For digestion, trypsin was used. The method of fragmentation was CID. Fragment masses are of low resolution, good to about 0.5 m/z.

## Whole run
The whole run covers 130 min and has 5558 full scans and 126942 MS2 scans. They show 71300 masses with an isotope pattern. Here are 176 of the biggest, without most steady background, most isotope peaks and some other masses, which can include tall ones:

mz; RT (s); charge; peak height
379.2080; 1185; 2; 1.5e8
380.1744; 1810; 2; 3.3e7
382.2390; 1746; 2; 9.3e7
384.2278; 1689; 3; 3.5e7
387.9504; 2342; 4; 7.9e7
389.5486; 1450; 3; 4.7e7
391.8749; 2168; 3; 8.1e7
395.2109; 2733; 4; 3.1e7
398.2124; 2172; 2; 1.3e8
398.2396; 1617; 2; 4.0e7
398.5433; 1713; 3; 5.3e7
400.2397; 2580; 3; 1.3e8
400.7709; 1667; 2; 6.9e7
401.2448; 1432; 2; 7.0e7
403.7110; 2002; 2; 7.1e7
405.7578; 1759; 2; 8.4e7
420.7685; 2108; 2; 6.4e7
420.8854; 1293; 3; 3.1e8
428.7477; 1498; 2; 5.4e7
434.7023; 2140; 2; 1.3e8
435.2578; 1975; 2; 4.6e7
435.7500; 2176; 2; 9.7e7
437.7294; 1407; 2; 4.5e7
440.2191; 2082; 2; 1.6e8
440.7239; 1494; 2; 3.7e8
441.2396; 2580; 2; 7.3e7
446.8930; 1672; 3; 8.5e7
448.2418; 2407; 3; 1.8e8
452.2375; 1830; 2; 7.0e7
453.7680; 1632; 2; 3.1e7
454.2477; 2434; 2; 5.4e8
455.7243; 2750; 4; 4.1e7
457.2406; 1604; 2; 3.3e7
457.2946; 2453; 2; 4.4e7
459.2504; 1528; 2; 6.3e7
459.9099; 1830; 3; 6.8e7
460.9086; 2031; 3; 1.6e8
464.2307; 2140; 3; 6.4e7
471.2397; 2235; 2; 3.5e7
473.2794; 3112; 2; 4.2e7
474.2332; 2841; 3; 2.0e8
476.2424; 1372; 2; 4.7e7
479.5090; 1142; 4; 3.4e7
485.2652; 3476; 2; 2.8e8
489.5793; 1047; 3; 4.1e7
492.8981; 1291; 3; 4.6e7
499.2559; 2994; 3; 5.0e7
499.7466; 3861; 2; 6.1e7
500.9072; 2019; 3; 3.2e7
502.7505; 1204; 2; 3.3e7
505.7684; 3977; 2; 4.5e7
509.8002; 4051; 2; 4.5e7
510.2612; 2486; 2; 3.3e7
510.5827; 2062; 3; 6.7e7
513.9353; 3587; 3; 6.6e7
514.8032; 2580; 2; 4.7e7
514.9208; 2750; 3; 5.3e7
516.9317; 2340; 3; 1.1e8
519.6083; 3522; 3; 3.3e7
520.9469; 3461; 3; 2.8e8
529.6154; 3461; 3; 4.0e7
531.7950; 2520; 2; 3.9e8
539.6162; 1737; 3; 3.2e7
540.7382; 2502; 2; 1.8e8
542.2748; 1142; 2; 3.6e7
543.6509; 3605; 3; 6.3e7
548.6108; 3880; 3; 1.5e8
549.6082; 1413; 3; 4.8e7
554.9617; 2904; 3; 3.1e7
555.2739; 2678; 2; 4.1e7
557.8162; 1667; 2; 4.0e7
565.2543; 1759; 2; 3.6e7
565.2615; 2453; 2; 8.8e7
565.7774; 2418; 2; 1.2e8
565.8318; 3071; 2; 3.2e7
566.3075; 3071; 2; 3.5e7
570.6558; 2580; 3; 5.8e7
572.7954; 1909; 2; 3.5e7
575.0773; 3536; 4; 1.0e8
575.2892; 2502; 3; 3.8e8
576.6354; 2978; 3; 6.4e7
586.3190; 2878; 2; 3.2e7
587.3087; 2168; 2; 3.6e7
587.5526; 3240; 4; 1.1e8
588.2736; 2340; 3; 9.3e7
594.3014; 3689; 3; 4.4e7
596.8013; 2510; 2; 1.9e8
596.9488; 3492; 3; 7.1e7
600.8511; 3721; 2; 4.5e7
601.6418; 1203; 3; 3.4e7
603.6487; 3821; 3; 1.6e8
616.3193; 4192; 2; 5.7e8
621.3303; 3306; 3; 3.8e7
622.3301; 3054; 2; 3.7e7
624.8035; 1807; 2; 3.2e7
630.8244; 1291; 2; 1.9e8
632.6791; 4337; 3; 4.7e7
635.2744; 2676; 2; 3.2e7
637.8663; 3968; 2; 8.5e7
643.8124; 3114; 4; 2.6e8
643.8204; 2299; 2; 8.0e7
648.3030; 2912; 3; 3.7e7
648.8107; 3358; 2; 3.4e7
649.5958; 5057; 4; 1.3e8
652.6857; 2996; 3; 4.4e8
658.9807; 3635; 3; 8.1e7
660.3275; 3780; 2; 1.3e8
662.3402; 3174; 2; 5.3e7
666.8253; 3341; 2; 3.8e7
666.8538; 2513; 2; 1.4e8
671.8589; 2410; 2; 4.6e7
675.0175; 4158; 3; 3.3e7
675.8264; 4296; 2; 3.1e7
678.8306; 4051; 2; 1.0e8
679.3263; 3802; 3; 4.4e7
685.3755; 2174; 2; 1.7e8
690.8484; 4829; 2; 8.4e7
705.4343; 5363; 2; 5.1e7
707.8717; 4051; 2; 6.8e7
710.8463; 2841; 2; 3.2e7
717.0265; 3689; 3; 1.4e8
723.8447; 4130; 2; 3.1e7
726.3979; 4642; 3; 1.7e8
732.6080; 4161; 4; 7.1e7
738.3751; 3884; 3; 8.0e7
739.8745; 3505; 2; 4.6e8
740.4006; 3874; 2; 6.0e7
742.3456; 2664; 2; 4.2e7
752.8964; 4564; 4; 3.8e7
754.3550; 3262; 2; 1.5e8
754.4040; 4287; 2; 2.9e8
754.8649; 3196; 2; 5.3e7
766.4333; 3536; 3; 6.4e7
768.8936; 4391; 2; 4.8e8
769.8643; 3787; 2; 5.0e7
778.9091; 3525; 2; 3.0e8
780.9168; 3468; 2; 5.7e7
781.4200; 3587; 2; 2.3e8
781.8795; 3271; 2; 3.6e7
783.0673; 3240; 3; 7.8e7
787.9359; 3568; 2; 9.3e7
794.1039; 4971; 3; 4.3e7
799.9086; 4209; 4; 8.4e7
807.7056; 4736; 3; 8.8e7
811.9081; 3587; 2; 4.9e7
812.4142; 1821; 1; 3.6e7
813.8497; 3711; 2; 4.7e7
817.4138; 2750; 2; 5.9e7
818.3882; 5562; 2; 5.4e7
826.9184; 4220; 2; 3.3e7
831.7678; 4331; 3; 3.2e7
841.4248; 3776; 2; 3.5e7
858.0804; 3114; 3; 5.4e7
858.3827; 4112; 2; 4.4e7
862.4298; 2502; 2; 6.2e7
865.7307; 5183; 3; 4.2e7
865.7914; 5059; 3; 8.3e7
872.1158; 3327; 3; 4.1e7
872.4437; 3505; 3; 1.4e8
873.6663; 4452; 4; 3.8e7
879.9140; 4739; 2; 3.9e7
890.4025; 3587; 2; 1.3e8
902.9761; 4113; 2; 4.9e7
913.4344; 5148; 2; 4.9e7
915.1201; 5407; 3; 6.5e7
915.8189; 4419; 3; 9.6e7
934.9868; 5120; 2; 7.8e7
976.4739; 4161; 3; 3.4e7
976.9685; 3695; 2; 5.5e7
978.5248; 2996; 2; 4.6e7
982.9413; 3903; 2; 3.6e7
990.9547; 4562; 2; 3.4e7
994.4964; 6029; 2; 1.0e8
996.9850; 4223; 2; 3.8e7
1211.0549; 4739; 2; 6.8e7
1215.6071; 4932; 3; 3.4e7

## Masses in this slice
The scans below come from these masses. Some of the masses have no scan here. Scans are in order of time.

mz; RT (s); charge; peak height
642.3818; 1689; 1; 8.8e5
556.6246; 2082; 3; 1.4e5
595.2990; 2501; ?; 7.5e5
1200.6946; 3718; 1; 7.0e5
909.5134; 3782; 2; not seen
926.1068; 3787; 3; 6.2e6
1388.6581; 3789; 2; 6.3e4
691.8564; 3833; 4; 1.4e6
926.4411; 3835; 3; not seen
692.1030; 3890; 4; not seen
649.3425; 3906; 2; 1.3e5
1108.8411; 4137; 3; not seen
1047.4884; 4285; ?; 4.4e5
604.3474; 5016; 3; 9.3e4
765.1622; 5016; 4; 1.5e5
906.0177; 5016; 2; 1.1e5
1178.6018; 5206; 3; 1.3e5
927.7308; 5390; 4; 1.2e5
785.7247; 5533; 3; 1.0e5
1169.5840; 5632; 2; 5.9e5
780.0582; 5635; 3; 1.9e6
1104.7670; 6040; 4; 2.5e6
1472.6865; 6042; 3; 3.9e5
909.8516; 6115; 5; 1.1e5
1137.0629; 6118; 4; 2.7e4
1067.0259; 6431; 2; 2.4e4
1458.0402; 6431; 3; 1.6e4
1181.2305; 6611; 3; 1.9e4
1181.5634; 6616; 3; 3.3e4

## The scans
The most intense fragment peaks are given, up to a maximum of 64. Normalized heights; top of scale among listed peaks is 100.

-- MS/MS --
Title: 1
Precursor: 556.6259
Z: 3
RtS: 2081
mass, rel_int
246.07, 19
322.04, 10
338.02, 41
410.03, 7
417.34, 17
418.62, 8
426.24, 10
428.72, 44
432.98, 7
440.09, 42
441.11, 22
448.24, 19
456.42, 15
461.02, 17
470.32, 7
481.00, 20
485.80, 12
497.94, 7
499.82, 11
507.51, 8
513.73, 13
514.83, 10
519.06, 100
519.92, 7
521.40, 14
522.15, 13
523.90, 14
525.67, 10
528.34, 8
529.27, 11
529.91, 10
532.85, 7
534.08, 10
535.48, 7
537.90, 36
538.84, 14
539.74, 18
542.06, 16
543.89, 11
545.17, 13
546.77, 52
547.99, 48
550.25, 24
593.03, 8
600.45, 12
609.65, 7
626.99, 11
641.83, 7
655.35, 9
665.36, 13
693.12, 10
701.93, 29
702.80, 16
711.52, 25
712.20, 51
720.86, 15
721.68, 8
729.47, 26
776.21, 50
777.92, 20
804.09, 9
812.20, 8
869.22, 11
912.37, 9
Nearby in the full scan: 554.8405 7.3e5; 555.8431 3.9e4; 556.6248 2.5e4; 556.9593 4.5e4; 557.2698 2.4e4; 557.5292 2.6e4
Shortlist:
1. LPQETAGN[Deamidated]DRPIEVK - 95%
Fragment assignments:
246.07	y2
428.72	y7²⁺
550.25	y10²⁺
665.36	y12²⁺
729.47	y13²⁺
777.92	y14²⁺
519.06	y14³⁺
712.20	b13²⁺
470.32	y4-H2O

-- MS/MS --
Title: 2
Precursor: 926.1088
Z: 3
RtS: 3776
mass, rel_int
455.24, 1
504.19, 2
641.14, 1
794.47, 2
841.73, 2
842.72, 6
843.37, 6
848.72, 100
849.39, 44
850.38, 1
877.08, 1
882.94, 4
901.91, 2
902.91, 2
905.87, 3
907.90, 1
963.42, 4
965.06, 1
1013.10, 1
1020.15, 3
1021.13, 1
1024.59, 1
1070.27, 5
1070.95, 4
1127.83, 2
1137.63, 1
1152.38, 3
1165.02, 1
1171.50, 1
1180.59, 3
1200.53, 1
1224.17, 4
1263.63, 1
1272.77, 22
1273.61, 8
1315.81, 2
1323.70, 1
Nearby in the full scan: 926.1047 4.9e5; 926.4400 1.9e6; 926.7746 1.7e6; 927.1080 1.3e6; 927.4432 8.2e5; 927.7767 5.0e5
Shortlist:
1. MTPSGYTLDQC[Carbamidomethyl]IQTGVDNPGHPFIK - 99%
Fragment assignments:
905.87	y16²⁺
963.42	y17²⁺
1020.15	y18²⁺
1070.95	y19²⁺
1152.38	y20²⁺
1224.17	y22²⁺
1272.77	y23²⁺
848.72	y23³⁺

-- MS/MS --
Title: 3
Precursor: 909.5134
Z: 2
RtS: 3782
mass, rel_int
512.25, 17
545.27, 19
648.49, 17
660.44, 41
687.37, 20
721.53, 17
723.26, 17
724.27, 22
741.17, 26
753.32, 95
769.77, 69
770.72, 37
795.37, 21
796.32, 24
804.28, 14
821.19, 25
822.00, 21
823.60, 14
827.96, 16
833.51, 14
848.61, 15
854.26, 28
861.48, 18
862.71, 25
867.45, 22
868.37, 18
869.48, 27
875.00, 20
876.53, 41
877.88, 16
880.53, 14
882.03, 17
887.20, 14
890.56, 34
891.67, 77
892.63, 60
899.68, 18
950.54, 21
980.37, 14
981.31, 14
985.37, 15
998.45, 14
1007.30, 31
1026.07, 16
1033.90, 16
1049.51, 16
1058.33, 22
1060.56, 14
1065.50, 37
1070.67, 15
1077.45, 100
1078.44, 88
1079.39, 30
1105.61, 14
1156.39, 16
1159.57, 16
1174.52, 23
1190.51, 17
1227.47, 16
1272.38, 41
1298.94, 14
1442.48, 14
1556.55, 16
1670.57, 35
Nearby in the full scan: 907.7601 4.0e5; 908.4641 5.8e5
Shortlist:
1. ILSAENIPNLPPGGGLAGK - 85%
Fragment assignments:
753.32	y9
980.37	y11
1077.45	y12
1190.51	y13
796.32	y17²⁺
741.17	b7
1065.50	b10
1060.56	y12-NH3
723.26	b7-H2O
724.27	b7-NH3
821.19	b8-NH3

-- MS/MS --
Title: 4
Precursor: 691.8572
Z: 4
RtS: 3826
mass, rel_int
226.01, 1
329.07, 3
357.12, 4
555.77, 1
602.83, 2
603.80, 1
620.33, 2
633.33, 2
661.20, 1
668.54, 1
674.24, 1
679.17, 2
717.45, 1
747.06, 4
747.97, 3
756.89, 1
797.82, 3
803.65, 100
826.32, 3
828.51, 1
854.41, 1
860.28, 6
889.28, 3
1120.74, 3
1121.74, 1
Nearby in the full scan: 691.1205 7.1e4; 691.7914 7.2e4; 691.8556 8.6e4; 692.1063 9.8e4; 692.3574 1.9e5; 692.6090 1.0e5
Shortlist:
1. VSGLPAPDVSWYLNGRPVQSDELHK - 90%
Fragment assignments:
747.06	y13²⁺
803.65	y21³⁺
860.28	y23³⁺
889.28	y24³⁺
357.12	b4
329.07	a4

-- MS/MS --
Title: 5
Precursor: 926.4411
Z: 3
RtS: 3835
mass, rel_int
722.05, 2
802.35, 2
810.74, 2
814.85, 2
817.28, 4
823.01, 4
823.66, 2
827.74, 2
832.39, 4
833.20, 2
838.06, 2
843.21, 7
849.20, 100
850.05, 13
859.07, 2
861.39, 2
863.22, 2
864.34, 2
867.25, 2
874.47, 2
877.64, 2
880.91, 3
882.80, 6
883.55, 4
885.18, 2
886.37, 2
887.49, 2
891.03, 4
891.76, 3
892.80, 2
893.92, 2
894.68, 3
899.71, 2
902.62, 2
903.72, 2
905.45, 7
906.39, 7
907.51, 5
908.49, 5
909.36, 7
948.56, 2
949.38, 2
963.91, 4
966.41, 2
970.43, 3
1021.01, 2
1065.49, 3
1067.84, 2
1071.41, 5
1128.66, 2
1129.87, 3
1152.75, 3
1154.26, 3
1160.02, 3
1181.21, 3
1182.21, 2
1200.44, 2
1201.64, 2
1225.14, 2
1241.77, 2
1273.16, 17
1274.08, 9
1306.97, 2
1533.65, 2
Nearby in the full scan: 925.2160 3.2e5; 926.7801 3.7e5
Shortlist:
1. MTPSGYTLDQC[Carbamidomethyl]IQ[Deamidated]TGVDNPGHPFIK - 40%
2. MTPSGYTLDQ[Deamidated]C[Carbamidomethyl]IQTGVDNPGHPFIK - 35%
Fragment assignments (first sequence):
909.36	y8
963.91	y17²⁺
1152.75	y20²⁺
1181.21	y21²⁺
1273.16	y23²⁺
849.20	y23³⁺
877.64	b16²⁺

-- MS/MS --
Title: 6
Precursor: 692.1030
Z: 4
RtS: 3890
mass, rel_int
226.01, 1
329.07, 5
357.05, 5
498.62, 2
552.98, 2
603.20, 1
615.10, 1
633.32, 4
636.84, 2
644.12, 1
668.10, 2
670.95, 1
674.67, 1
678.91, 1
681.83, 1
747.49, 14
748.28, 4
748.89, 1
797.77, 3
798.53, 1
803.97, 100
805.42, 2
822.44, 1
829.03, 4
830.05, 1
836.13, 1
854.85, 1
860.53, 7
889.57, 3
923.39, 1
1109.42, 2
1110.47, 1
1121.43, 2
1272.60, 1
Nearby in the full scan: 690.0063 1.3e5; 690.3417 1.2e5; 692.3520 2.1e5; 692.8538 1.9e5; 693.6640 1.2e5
Compared with scan 4, this peptide measures about 0.98 Da heavier. Recurring here: scan 4's b4, y13²⁺, y21³⁺, y23³⁺ and y24³⁺.
Shortlist:
1. VSGLPAPDVSWYLN[Deamidated]GRPVQSDELHK - 85%
Fragment assignments:
633.32	y11²⁺
747.49	y13²⁺
829.03	y14²⁺
803.97	y21³⁺
860.53	y23³⁺
889.57	y24³⁺
357.05	b4
1272.60	b12
636.84	b12²⁺

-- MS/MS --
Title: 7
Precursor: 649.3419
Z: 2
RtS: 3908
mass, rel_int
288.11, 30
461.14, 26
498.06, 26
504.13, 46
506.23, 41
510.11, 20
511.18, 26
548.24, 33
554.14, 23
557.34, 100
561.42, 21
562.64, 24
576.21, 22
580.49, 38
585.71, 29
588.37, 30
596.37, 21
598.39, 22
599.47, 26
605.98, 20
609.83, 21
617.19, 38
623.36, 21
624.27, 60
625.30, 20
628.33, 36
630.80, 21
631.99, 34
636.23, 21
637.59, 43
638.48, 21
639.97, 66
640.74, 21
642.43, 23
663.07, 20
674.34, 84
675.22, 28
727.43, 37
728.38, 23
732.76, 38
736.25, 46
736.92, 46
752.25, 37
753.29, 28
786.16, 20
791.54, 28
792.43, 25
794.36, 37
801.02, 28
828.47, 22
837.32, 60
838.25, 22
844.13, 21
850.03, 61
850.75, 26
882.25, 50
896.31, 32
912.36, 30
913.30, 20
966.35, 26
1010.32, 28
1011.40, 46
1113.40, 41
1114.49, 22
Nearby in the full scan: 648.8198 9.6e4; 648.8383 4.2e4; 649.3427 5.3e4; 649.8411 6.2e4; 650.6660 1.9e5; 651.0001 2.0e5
Shortlist:
1. IAFQ[Deamidated]YGITDLR - 99%
Fragment assignments:
288.11	y2
504.13	y4
617.19	y5
674.34	y6
837.32	y7
966.35	y8
1113.40	y9
557.34	y9²⁺
461.14	b4
624.27	b5
794.36	b7
1010.32	b9
639.97	prec-H2O²⁺
625.30	b5 13C
675.22	y6 13C
838.25	y7 13C
1114.49	y9 13C

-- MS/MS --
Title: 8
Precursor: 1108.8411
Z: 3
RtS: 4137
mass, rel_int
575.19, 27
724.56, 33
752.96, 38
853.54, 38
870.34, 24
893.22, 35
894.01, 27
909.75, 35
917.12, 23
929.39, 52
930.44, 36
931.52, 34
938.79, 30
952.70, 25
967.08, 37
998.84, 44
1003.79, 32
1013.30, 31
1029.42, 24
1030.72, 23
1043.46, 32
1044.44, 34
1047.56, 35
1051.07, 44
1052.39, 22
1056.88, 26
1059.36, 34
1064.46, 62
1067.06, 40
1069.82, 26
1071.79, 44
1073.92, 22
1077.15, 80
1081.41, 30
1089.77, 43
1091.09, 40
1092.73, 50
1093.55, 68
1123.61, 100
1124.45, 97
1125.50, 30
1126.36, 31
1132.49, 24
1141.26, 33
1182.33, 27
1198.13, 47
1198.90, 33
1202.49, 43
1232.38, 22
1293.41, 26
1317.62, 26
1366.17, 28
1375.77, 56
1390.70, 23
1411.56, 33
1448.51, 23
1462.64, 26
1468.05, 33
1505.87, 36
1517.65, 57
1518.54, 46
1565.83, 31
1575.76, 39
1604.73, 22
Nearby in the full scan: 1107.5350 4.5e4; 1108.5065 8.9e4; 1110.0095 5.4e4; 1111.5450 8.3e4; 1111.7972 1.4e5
Shortlist:
1. DQDFPAHENQPLLLTSGC[Carbamidomethyl]QENPQEWVDR with an M+1 precursor - 90%
Fragment assignments:
575.19	y4
929.39	y7
1043.46	y8
1517.65	y12
853.54	y14²⁺
909.75	y15²⁺
1071.79	y18²⁺
1182.33	b10
1505.87	b13
1141.26	b20²⁺
1198.13	b21²⁺
1468.05	b25²⁺
1366.17	b24-H2O²⁺
1132.49	b20-NH3²⁺ or b20-H2O²⁺
1604.73	y13 or y27²⁺
930.44	y7 13C
1518.54	y12 13C

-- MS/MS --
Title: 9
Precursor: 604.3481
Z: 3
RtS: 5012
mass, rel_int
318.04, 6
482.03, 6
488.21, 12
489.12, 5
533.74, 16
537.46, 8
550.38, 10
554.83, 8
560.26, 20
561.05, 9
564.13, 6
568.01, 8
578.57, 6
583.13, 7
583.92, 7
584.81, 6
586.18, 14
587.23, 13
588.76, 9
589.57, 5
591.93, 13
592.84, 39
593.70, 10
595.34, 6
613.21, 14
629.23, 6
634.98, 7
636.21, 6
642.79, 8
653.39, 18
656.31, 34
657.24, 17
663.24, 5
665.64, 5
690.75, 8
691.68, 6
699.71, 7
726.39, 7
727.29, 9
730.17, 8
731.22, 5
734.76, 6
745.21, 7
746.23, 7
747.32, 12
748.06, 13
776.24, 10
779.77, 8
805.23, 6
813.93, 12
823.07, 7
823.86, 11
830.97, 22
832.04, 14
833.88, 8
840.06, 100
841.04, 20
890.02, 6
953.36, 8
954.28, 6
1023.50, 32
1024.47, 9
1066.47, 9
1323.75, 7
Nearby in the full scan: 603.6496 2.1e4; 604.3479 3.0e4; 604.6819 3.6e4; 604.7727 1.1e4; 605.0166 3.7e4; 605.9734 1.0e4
Shortlist:
1. AITQELPSLLGSIGLGKN - 99%
Fragment assignments:
318.04	y3
488.21	y5
745.21	y8
578.57	y12²⁺
634.98	y13²⁺
813.93	y16²⁺
656.31	b6
953.36	b9
1066.47	b10
533.74	b10²⁺
1323.75	b13
747.32	b15²⁺
776.24	b16²⁺
840.06	b17²⁺
727.29	y8-H2O
653.39	b13-H2O²⁺
830.97	b17-H2O²⁺
489.12	y5 13C
657.24	b6 13C
954.28	b9 13C

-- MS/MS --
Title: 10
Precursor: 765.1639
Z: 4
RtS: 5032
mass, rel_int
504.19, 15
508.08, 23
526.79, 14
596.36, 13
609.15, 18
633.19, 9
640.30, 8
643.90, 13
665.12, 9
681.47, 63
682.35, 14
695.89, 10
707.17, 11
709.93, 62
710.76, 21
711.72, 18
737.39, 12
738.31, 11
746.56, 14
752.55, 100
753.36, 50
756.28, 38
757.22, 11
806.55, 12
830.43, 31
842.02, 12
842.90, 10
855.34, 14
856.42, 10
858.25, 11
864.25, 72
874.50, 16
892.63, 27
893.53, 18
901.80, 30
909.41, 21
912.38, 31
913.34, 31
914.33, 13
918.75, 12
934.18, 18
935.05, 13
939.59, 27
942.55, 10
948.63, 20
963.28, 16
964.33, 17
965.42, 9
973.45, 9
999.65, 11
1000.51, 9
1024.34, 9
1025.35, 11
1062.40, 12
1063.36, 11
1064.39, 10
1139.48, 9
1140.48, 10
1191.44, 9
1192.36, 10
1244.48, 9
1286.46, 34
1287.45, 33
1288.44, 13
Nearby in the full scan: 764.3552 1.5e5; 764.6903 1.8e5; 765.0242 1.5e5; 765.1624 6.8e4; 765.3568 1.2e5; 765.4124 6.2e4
Shortlist:
1. NLSLGLHVEVEPSVFFTRVSTLPATSTR - 45%
Fragment assignments:
934.18	y17²⁺
596.36	b11²⁺
842.02	y15²⁺ or b23³⁺

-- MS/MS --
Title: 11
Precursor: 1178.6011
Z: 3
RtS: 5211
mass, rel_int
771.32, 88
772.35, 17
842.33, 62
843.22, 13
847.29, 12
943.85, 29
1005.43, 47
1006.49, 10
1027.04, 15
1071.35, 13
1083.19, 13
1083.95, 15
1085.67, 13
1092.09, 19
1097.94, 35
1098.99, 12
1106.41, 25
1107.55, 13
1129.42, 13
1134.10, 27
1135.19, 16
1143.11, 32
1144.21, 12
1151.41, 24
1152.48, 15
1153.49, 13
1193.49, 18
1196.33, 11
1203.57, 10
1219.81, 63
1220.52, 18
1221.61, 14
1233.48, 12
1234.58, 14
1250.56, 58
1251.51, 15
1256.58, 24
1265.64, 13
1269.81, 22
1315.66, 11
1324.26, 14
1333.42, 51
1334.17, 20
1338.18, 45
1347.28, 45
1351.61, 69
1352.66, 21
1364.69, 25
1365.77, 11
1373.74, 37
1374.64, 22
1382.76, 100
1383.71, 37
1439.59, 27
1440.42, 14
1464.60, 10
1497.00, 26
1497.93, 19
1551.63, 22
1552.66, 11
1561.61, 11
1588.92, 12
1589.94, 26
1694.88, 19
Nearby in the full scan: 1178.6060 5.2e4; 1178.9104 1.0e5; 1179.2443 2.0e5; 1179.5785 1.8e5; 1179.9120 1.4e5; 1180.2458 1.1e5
Shortlist:
1. LEIGQDLVQVSVAQYADTVKPEFYLNSYTNK with an M+1 precursor - 65%
Fragment assignments:
1027.04	y17²⁺
1219.81	y21²⁺
1333.42	y23²⁺
1382.76	y24²⁺
1439.59	y25²⁺
1497.00	y26²⁺
1097.94	y29³⁺

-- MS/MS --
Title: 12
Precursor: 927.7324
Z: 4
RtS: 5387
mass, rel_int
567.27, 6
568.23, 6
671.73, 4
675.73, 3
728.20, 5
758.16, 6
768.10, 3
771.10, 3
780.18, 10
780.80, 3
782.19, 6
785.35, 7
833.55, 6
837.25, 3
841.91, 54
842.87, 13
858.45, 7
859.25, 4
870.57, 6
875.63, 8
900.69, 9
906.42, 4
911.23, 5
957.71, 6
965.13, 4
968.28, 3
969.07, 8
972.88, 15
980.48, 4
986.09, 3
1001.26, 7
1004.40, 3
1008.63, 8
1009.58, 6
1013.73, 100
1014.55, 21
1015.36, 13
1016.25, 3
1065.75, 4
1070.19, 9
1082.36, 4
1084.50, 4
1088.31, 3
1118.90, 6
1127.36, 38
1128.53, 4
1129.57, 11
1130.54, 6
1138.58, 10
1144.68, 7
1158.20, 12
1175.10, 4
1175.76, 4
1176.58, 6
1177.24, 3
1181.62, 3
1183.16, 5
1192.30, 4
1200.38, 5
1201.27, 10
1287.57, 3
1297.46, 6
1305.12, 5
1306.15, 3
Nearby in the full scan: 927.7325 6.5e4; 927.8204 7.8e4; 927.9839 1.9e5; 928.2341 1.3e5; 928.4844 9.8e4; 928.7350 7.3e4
Shortlist:
1. HLEGMSDQAIMELNLPTGIPIVYELDQNLKPTK - 90%
Fragment assignments:
965.13	y17²⁺
1013.73	y18²⁺
1070.19	y19²⁺
1127.36	y20²⁺
1082.36	b10
841.91	b15²⁺

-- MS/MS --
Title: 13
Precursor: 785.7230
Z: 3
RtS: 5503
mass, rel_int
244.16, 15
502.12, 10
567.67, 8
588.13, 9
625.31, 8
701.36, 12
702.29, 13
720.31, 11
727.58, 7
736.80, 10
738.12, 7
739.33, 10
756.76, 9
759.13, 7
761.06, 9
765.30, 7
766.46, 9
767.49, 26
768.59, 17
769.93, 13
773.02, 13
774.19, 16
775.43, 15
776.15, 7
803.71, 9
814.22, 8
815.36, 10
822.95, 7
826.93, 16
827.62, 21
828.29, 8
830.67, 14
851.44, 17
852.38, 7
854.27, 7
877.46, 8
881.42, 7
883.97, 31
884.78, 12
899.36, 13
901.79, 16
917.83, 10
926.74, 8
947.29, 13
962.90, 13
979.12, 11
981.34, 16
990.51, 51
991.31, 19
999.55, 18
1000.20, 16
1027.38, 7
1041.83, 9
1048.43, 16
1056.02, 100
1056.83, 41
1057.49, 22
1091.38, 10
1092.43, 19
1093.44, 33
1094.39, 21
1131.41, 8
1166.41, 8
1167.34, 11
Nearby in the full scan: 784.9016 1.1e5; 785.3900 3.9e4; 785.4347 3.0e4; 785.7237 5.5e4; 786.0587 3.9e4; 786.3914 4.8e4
Shortlist:
1. VAMQDATAQMAM[Oxidation]LQFISSGLPK with an M+1 precursor - 40%
Fragment assignments:
244.16	y2
701.36	y7
720.31	y13²⁺
962.90	y18²⁺
1027.38	y19²⁺
1092.43	y20²⁺
827.62	b15²⁺
883.97	b16²⁺
999.55	b19²⁺
1056.02	b20²⁺
899.36	b9-NH3
990.51	b19-H2O²⁺

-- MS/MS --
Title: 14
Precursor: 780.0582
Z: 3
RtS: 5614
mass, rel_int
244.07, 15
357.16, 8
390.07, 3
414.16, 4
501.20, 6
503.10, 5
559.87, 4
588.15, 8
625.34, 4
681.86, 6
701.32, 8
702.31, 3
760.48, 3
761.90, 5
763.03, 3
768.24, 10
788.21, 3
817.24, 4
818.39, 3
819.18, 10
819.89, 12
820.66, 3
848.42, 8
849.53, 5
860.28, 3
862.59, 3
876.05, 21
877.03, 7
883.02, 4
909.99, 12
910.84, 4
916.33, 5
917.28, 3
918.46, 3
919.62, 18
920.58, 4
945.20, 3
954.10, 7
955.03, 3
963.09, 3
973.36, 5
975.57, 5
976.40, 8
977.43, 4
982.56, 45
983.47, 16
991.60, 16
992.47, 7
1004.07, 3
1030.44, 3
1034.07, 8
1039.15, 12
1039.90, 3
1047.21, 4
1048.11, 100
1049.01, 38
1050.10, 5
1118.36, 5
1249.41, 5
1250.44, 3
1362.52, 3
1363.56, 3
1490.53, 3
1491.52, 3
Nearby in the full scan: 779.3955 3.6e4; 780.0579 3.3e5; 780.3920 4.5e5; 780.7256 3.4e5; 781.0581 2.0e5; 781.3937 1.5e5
Shortlist:
1. VAMQDATAQMAMLQFISSGLPK - 90%
Fragment assignments:
244.07	y2
357.16	y3
414.16	y4
501.20	y5
701.32	y7
848.42	y8
976.40	y9
788.21	b8
916.33	b9
1118.36	b11
559.87	b11²⁺
1249.41	b12
625.34	b12²⁺
1362.52	b13
681.86	b13²⁺
1490.53	b14
819.18	b15²⁺
876.05	b16²⁺
919.62	b17²⁺
991.60	b19²⁺
1048.11	b20²⁺
1030.44	b10-NH3
982.56	b19-H2O²⁺
1039.15	b20-H2O²⁺
702.31	y7 13C
849.53	y8 13C
917.28	b9 13C
977.43	y9 13C
1250.44	b12 13C
1363.56	b13 13C
1491.52	b14 13C

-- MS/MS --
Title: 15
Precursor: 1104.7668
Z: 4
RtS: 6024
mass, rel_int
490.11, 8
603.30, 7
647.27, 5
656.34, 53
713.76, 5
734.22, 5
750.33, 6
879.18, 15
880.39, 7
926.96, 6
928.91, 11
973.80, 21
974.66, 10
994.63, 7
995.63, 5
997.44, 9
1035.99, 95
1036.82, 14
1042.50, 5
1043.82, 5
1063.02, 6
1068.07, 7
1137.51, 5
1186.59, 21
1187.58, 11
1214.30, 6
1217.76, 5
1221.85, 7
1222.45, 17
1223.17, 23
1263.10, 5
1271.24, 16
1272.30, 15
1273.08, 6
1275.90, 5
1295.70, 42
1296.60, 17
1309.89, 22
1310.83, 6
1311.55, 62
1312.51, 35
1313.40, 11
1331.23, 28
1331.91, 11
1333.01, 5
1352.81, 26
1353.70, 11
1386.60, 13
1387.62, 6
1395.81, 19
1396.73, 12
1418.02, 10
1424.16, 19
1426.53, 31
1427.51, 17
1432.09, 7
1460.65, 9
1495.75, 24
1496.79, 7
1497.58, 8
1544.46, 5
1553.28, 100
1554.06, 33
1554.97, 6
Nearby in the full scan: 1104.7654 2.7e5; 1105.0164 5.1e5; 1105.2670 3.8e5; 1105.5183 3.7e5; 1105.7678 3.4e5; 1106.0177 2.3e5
Shortlist:
1. LKPESMYETWEDDLDGIHIVAFAEEADPDGYEFLETLK - 99%
Fragment assignments:
490.11	y4
603.30	y5
750.33	y6
879.18	y7
1042.50	y8
1214.30	y10
1311.55	y11
656.34	y11²⁺
1426.53	y12
713.76	y12²⁺
1497.58	y13
926.96	b15²⁺
1186.59	b20²⁺
1222.45	b21²⁺
1295.70	b22²⁺
1395.81	b24²⁺
1460.65	b25²⁺
973.80	b25³⁺
1495.75	b26²⁺
997.44	b26³⁺
1553.28	b27²⁺
1035.99	b27³⁺
1223.17	b32³⁺
1352.81	b35³⁺
1424.16	b37³⁺
1331.23	b23²⁺ or y24-H2O²⁺
1312.51	y11 13C
1427.51	y12 13C

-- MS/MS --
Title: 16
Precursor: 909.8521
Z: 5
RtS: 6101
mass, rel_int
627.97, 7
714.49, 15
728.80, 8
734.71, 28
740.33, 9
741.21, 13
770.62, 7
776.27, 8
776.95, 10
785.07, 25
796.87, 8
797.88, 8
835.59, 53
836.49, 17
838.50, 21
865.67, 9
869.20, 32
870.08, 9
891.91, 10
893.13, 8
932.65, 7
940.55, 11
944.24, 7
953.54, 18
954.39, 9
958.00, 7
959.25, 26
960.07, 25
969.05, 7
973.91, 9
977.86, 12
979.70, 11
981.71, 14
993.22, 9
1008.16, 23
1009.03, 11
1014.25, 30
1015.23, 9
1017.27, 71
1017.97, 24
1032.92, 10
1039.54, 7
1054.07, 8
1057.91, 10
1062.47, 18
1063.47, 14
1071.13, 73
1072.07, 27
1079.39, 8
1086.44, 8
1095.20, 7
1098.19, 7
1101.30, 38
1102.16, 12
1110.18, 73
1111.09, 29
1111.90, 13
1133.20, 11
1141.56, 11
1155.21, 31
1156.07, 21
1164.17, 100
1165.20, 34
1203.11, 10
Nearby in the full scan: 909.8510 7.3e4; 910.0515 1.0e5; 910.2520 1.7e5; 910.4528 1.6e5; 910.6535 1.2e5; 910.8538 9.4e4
Shortlist:
1. SVNC[Carbamidomethyl]DSQDPTVSHPEFLNLWWDTFTTNVLPLLQHHGLVK - 90%
Fragment assignments:
1141.56	y10
627.97	y11²⁺
835.59	y15²⁺
1017.27	y18²⁺
1110.18	y19²⁺
1203.11	y20²⁺
714.49	b13²⁺
1071.13	b19²⁺
1164.17	b20²⁺
1086.44	b10-H2O
1155.21	b20-H2O²⁺

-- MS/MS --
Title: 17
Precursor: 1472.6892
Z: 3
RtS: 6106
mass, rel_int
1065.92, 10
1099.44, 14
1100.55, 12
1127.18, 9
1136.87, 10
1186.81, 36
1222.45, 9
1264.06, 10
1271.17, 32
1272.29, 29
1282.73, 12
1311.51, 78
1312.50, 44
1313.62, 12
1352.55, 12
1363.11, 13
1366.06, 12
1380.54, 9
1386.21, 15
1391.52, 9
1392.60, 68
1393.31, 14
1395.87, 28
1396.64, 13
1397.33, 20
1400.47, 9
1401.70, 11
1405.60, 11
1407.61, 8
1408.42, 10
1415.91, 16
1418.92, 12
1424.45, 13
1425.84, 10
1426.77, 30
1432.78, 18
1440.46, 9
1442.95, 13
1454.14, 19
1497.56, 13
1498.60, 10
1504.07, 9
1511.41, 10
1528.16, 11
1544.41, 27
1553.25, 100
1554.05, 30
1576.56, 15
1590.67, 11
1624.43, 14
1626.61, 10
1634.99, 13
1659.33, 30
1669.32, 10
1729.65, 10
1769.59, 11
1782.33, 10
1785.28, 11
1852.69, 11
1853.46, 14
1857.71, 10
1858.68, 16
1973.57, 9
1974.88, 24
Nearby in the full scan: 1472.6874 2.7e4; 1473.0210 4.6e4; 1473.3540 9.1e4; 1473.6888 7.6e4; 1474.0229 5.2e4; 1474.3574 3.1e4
Same neutral mass as scan 15, in a different charge state. Recurring here: scan 15's b20²⁺, b24²⁺, b27²⁺, y11, y12 and y13.
Shortlist:
1. LKPESMYETWEDDLDGIHIVAFAEEADPDGYEFLETLK - 90%
Fragment assignments:
1099.44	y9
1311.51	y11
1426.77	y12
1497.56	y13
1626.61	y14
1282.73	y23²⁺
1454.14	y26²⁺
1669.32	y29²⁺
1974.88	y34²⁺
1392.60	y36³⁺
1624.43	b13
1852.69	b15
1136.87	b19²⁺
1186.81	b20²⁺
1395.87	b24²⁺
1553.25	b27²⁺
1659.33	b29²⁺
1100.55	y9 13C
1312.50	y11 13C
1498.60	y13 13C

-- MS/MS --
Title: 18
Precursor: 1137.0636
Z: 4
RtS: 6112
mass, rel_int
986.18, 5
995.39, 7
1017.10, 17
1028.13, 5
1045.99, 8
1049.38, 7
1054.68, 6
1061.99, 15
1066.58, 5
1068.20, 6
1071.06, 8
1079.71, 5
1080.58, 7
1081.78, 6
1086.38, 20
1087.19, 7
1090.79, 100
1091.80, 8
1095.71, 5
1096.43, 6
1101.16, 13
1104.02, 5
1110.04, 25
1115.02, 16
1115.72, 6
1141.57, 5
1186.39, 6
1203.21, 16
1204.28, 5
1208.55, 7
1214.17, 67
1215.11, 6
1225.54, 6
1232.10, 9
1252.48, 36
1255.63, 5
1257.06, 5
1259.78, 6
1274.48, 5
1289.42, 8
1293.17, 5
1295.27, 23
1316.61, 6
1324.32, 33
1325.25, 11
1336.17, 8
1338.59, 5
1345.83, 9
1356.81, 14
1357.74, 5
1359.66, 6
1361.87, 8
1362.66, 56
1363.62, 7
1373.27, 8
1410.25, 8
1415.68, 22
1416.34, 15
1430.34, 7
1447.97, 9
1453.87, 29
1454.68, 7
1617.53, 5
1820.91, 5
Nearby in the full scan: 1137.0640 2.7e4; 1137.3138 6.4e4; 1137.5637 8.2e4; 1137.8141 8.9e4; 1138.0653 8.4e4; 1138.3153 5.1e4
Same neutral mass as scan 16, in a different charge state and at about the same time. Recurring here: that scan's b19²⁺, y10, y18²⁺, y19²⁺ and y20²⁺.
Shortlist:
1. SVNC[Carbamidomethyl]DSQDPTVSHPEFLNLWWDTFTTNVLPLLQHHGLVK - 90%
Fragment assignments:
1141.57	y10
1017.10	y18²⁺
1110.04	y19²⁺
1203.21	y20²⁺
1259.78	y21²⁺
1316.61	y22²⁺
1373.27	y23²⁺
1115.02	y28³⁺
1214.17	y31³⁺
1252.48	y32³⁺
1295.27	y33³⁺
1324.32	y34³⁺
1362.66	y35³⁺
1453.87	y37³⁺
1071.06	b19²⁺
1257.06	b21²⁺
1101.16	y19-H2O²⁺
1086.38	b10-H2O
1061.99	b19-H2O²⁺
1087.19	b10-H2O 13C

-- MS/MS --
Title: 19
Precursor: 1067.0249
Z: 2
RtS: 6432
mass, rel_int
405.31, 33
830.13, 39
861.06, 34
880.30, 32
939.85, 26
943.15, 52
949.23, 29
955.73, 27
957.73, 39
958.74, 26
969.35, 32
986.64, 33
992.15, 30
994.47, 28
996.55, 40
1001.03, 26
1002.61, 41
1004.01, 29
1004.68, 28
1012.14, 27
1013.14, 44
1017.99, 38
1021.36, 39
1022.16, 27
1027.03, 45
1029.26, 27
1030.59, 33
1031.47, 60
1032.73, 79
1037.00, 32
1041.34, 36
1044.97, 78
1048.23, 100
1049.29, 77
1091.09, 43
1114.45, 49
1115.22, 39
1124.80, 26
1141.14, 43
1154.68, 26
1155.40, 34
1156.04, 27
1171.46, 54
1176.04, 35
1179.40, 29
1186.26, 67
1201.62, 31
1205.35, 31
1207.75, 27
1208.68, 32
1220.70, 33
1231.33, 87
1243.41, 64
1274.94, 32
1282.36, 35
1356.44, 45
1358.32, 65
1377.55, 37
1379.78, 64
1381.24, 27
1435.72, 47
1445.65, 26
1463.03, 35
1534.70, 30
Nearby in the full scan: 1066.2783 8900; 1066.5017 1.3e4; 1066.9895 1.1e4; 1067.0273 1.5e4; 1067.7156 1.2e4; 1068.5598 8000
Shortlist:
1. IEAFVSEIESFFNTIEEK with an M+1 precursor - 70%
Fragment assignments:
880.30	y7
1114.45	y9
1243.41	y10
1356.44	y11
1001.03	y17-H2O²⁺

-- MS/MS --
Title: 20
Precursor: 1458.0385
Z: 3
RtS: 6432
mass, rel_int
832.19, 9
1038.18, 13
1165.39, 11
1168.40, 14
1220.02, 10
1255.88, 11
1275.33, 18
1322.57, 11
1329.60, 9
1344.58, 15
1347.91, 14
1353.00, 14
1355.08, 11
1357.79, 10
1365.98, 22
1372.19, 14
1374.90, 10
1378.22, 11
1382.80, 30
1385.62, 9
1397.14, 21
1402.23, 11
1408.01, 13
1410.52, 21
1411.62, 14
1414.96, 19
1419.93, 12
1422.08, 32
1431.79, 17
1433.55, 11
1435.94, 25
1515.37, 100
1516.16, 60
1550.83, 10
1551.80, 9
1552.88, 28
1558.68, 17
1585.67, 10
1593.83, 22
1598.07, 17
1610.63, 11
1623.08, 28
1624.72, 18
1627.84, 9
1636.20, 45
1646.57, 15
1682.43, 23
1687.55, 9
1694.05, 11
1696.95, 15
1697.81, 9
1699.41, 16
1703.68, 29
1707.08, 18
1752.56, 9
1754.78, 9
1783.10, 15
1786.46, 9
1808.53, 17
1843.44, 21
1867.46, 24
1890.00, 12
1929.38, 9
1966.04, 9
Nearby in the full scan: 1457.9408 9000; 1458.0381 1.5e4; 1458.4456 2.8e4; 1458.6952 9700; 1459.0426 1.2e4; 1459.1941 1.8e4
Shortlist:
1. VTVNYYEEEGSAPIDQAGLFLTAIEISLDVDADRDGEVEK with an M+1 precursor - 70%
2. VTVN[Deamidated]YYEEEGSAPIDQAGLFLTAIEISLDVDADRDGEVEK - 10%
Fragment assignments (first sequence):
1038.18	y19²⁺
1353.00	y25²⁺
1410.52	y26²⁺
1515.37	y28²⁺
1550.83	y29²⁺
1623.08	y31²⁺
1687.55	y32²⁺
1552.88	b14
1329.60	y12-H2O
1168.40	y21²⁺ or y33³⁺

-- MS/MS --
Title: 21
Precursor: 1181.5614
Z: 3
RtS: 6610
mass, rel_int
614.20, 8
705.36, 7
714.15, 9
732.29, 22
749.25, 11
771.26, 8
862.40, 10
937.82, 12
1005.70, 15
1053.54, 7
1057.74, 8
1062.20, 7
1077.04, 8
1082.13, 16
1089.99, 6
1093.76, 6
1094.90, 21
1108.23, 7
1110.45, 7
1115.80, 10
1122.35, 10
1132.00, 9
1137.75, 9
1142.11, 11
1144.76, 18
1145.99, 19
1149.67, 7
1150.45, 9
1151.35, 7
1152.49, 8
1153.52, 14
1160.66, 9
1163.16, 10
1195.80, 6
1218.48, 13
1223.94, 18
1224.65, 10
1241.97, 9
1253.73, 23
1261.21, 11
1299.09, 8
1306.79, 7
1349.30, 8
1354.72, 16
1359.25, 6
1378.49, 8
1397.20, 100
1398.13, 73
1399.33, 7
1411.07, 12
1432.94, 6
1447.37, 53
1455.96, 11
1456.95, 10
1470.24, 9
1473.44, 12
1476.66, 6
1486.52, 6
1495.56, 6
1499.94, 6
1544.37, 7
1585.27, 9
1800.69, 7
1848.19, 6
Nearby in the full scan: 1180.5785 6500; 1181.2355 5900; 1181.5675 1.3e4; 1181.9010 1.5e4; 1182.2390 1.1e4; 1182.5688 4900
Shortlist:
1. NGYTTIVPDFFVGQEPWDPAGDWSTFPAWLK with an M+1 precursor - 25%
2. NGYTTIVPDFFVGQ[Deamidated]EPWDPAGDWSTFPAWLK - 20%
Fragment assignments (first sequence):
614.20	y5
862.40	y7
1378.49	y12
937.82	y16²⁺
1094.90	y19²⁺
1397.20	y24²⁺
749.25	b7
1354.72	b12
732.29	b7-NH3
1137.75	b21-H2O²⁺

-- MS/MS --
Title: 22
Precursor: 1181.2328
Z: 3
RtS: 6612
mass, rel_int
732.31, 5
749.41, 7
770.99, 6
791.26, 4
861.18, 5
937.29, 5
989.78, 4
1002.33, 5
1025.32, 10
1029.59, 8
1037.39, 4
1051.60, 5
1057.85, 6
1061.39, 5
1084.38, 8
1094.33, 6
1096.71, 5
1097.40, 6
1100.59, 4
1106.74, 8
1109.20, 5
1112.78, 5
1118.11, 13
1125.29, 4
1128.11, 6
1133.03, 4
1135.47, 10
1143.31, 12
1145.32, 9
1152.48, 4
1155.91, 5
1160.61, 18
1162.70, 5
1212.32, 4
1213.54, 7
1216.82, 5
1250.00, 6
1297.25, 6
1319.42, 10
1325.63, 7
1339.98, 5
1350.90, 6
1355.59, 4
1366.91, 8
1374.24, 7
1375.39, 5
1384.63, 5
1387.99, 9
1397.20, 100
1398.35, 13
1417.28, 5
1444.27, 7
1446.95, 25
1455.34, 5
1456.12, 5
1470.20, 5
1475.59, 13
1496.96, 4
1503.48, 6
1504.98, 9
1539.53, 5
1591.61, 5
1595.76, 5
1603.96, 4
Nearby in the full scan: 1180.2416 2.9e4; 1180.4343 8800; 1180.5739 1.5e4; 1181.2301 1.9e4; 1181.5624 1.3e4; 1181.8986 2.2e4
Shortlist:
1. NGYTTIVPDFFVGQEPWDPAGDWSTFPAWLK - 90%
Fragment assignments:
1135.47	y9
1475.59	y13
1397.20	y24²⁺
1446.95	y25²⁺
749.41	b7
1118.11	b20²⁺
1387.99	y24-H2O²⁺
732.31	b7-NH3
1025.32	b18-H2O²⁺ or b18-NH3²⁺

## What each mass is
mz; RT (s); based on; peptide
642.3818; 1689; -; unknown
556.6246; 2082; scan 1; LPQETAGN[Deamidated]DRPIEVK
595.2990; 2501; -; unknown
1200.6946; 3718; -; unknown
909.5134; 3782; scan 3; ILSAENIPNLPPGGGLAGK
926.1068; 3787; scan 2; MTPSGYTLDQC[Carbamidomethyl]IQTGVDNPGHPFIK
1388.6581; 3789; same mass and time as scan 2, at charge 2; MTPSGYTLDQC[Carbamidomethyl]IQTGVDNPGHPFIK
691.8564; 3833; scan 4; VSGLPAPDVSWYLNGRPVQSDELHK
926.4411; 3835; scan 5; MTPSGYTLDQC[Carbamidomethyl]IQ[Deamidated]TGVDNPGHPFIK (only a guess)
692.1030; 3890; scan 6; VSGLPAPDVSWYLN[Deamidated]GRPVQSDELHK
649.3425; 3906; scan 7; IAFQ[Deamidated]YGITDLR
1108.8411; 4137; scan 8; DQDFPAHENQPLLLTSGC[Carbamidomethyl]QENPQEWVDR with an M+1 precursor
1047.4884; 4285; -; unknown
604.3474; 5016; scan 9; AITQELPSLLGSIGLGKN
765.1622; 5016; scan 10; NLSLGLHVEVEPSVFFTRVSTLPATSTR (only a guess)
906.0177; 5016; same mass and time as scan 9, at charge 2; AITQELPSLLGSIGLGKN
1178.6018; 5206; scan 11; LEIGQDLVQVSVAQYADTVKPEFYLNSYTNK with an M+1 precursor (uncertain)
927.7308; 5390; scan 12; HLEGMSDQAIMELNLPTGIPIVYELDQNLKPTK
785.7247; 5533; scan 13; VAMQDATAQMAM[Oxidation]LQFISSGLPK with an M+1 precursor (only a guess)
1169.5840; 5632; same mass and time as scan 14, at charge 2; VAMQDATAQMAMLQFISSGLPK
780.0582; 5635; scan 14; VAMQDATAQMAMLQFISSGLPK
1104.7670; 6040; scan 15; LKPESMYETWEDDLDGIHIVAFAEEADPDGYEFLETLK
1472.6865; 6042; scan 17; LKPESMYETWEDDLDGIHIVAFAEEADPDGYEFLETLK
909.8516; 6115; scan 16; SVNC[Carbamidomethyl]DSQDPTVSHPEFLNLWWDTFTTNVLPLLQHHGLVK
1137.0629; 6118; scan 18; SVNC[Carbamidomethyl]DSQDPTVSHPEFLNLWWDTFTTNVLPLLQHHGLVK
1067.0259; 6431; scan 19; IEAFVSEIESFFNTIEEK with an M+1 precursor (uncertain)
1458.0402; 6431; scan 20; VTVNYYEEEGSAPIDQAGLFLTAIEISLDVDADRDGEVEK with an M+1 precursor (uncertain)
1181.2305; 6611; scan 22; NGYTTIVPDFFVGQEPWDPAGDWSTFPAWLK
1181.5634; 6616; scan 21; NGYTTIVPDFFVGQEPWDPAGDWSTFPAWLK with an M+1 precursor (only a guess)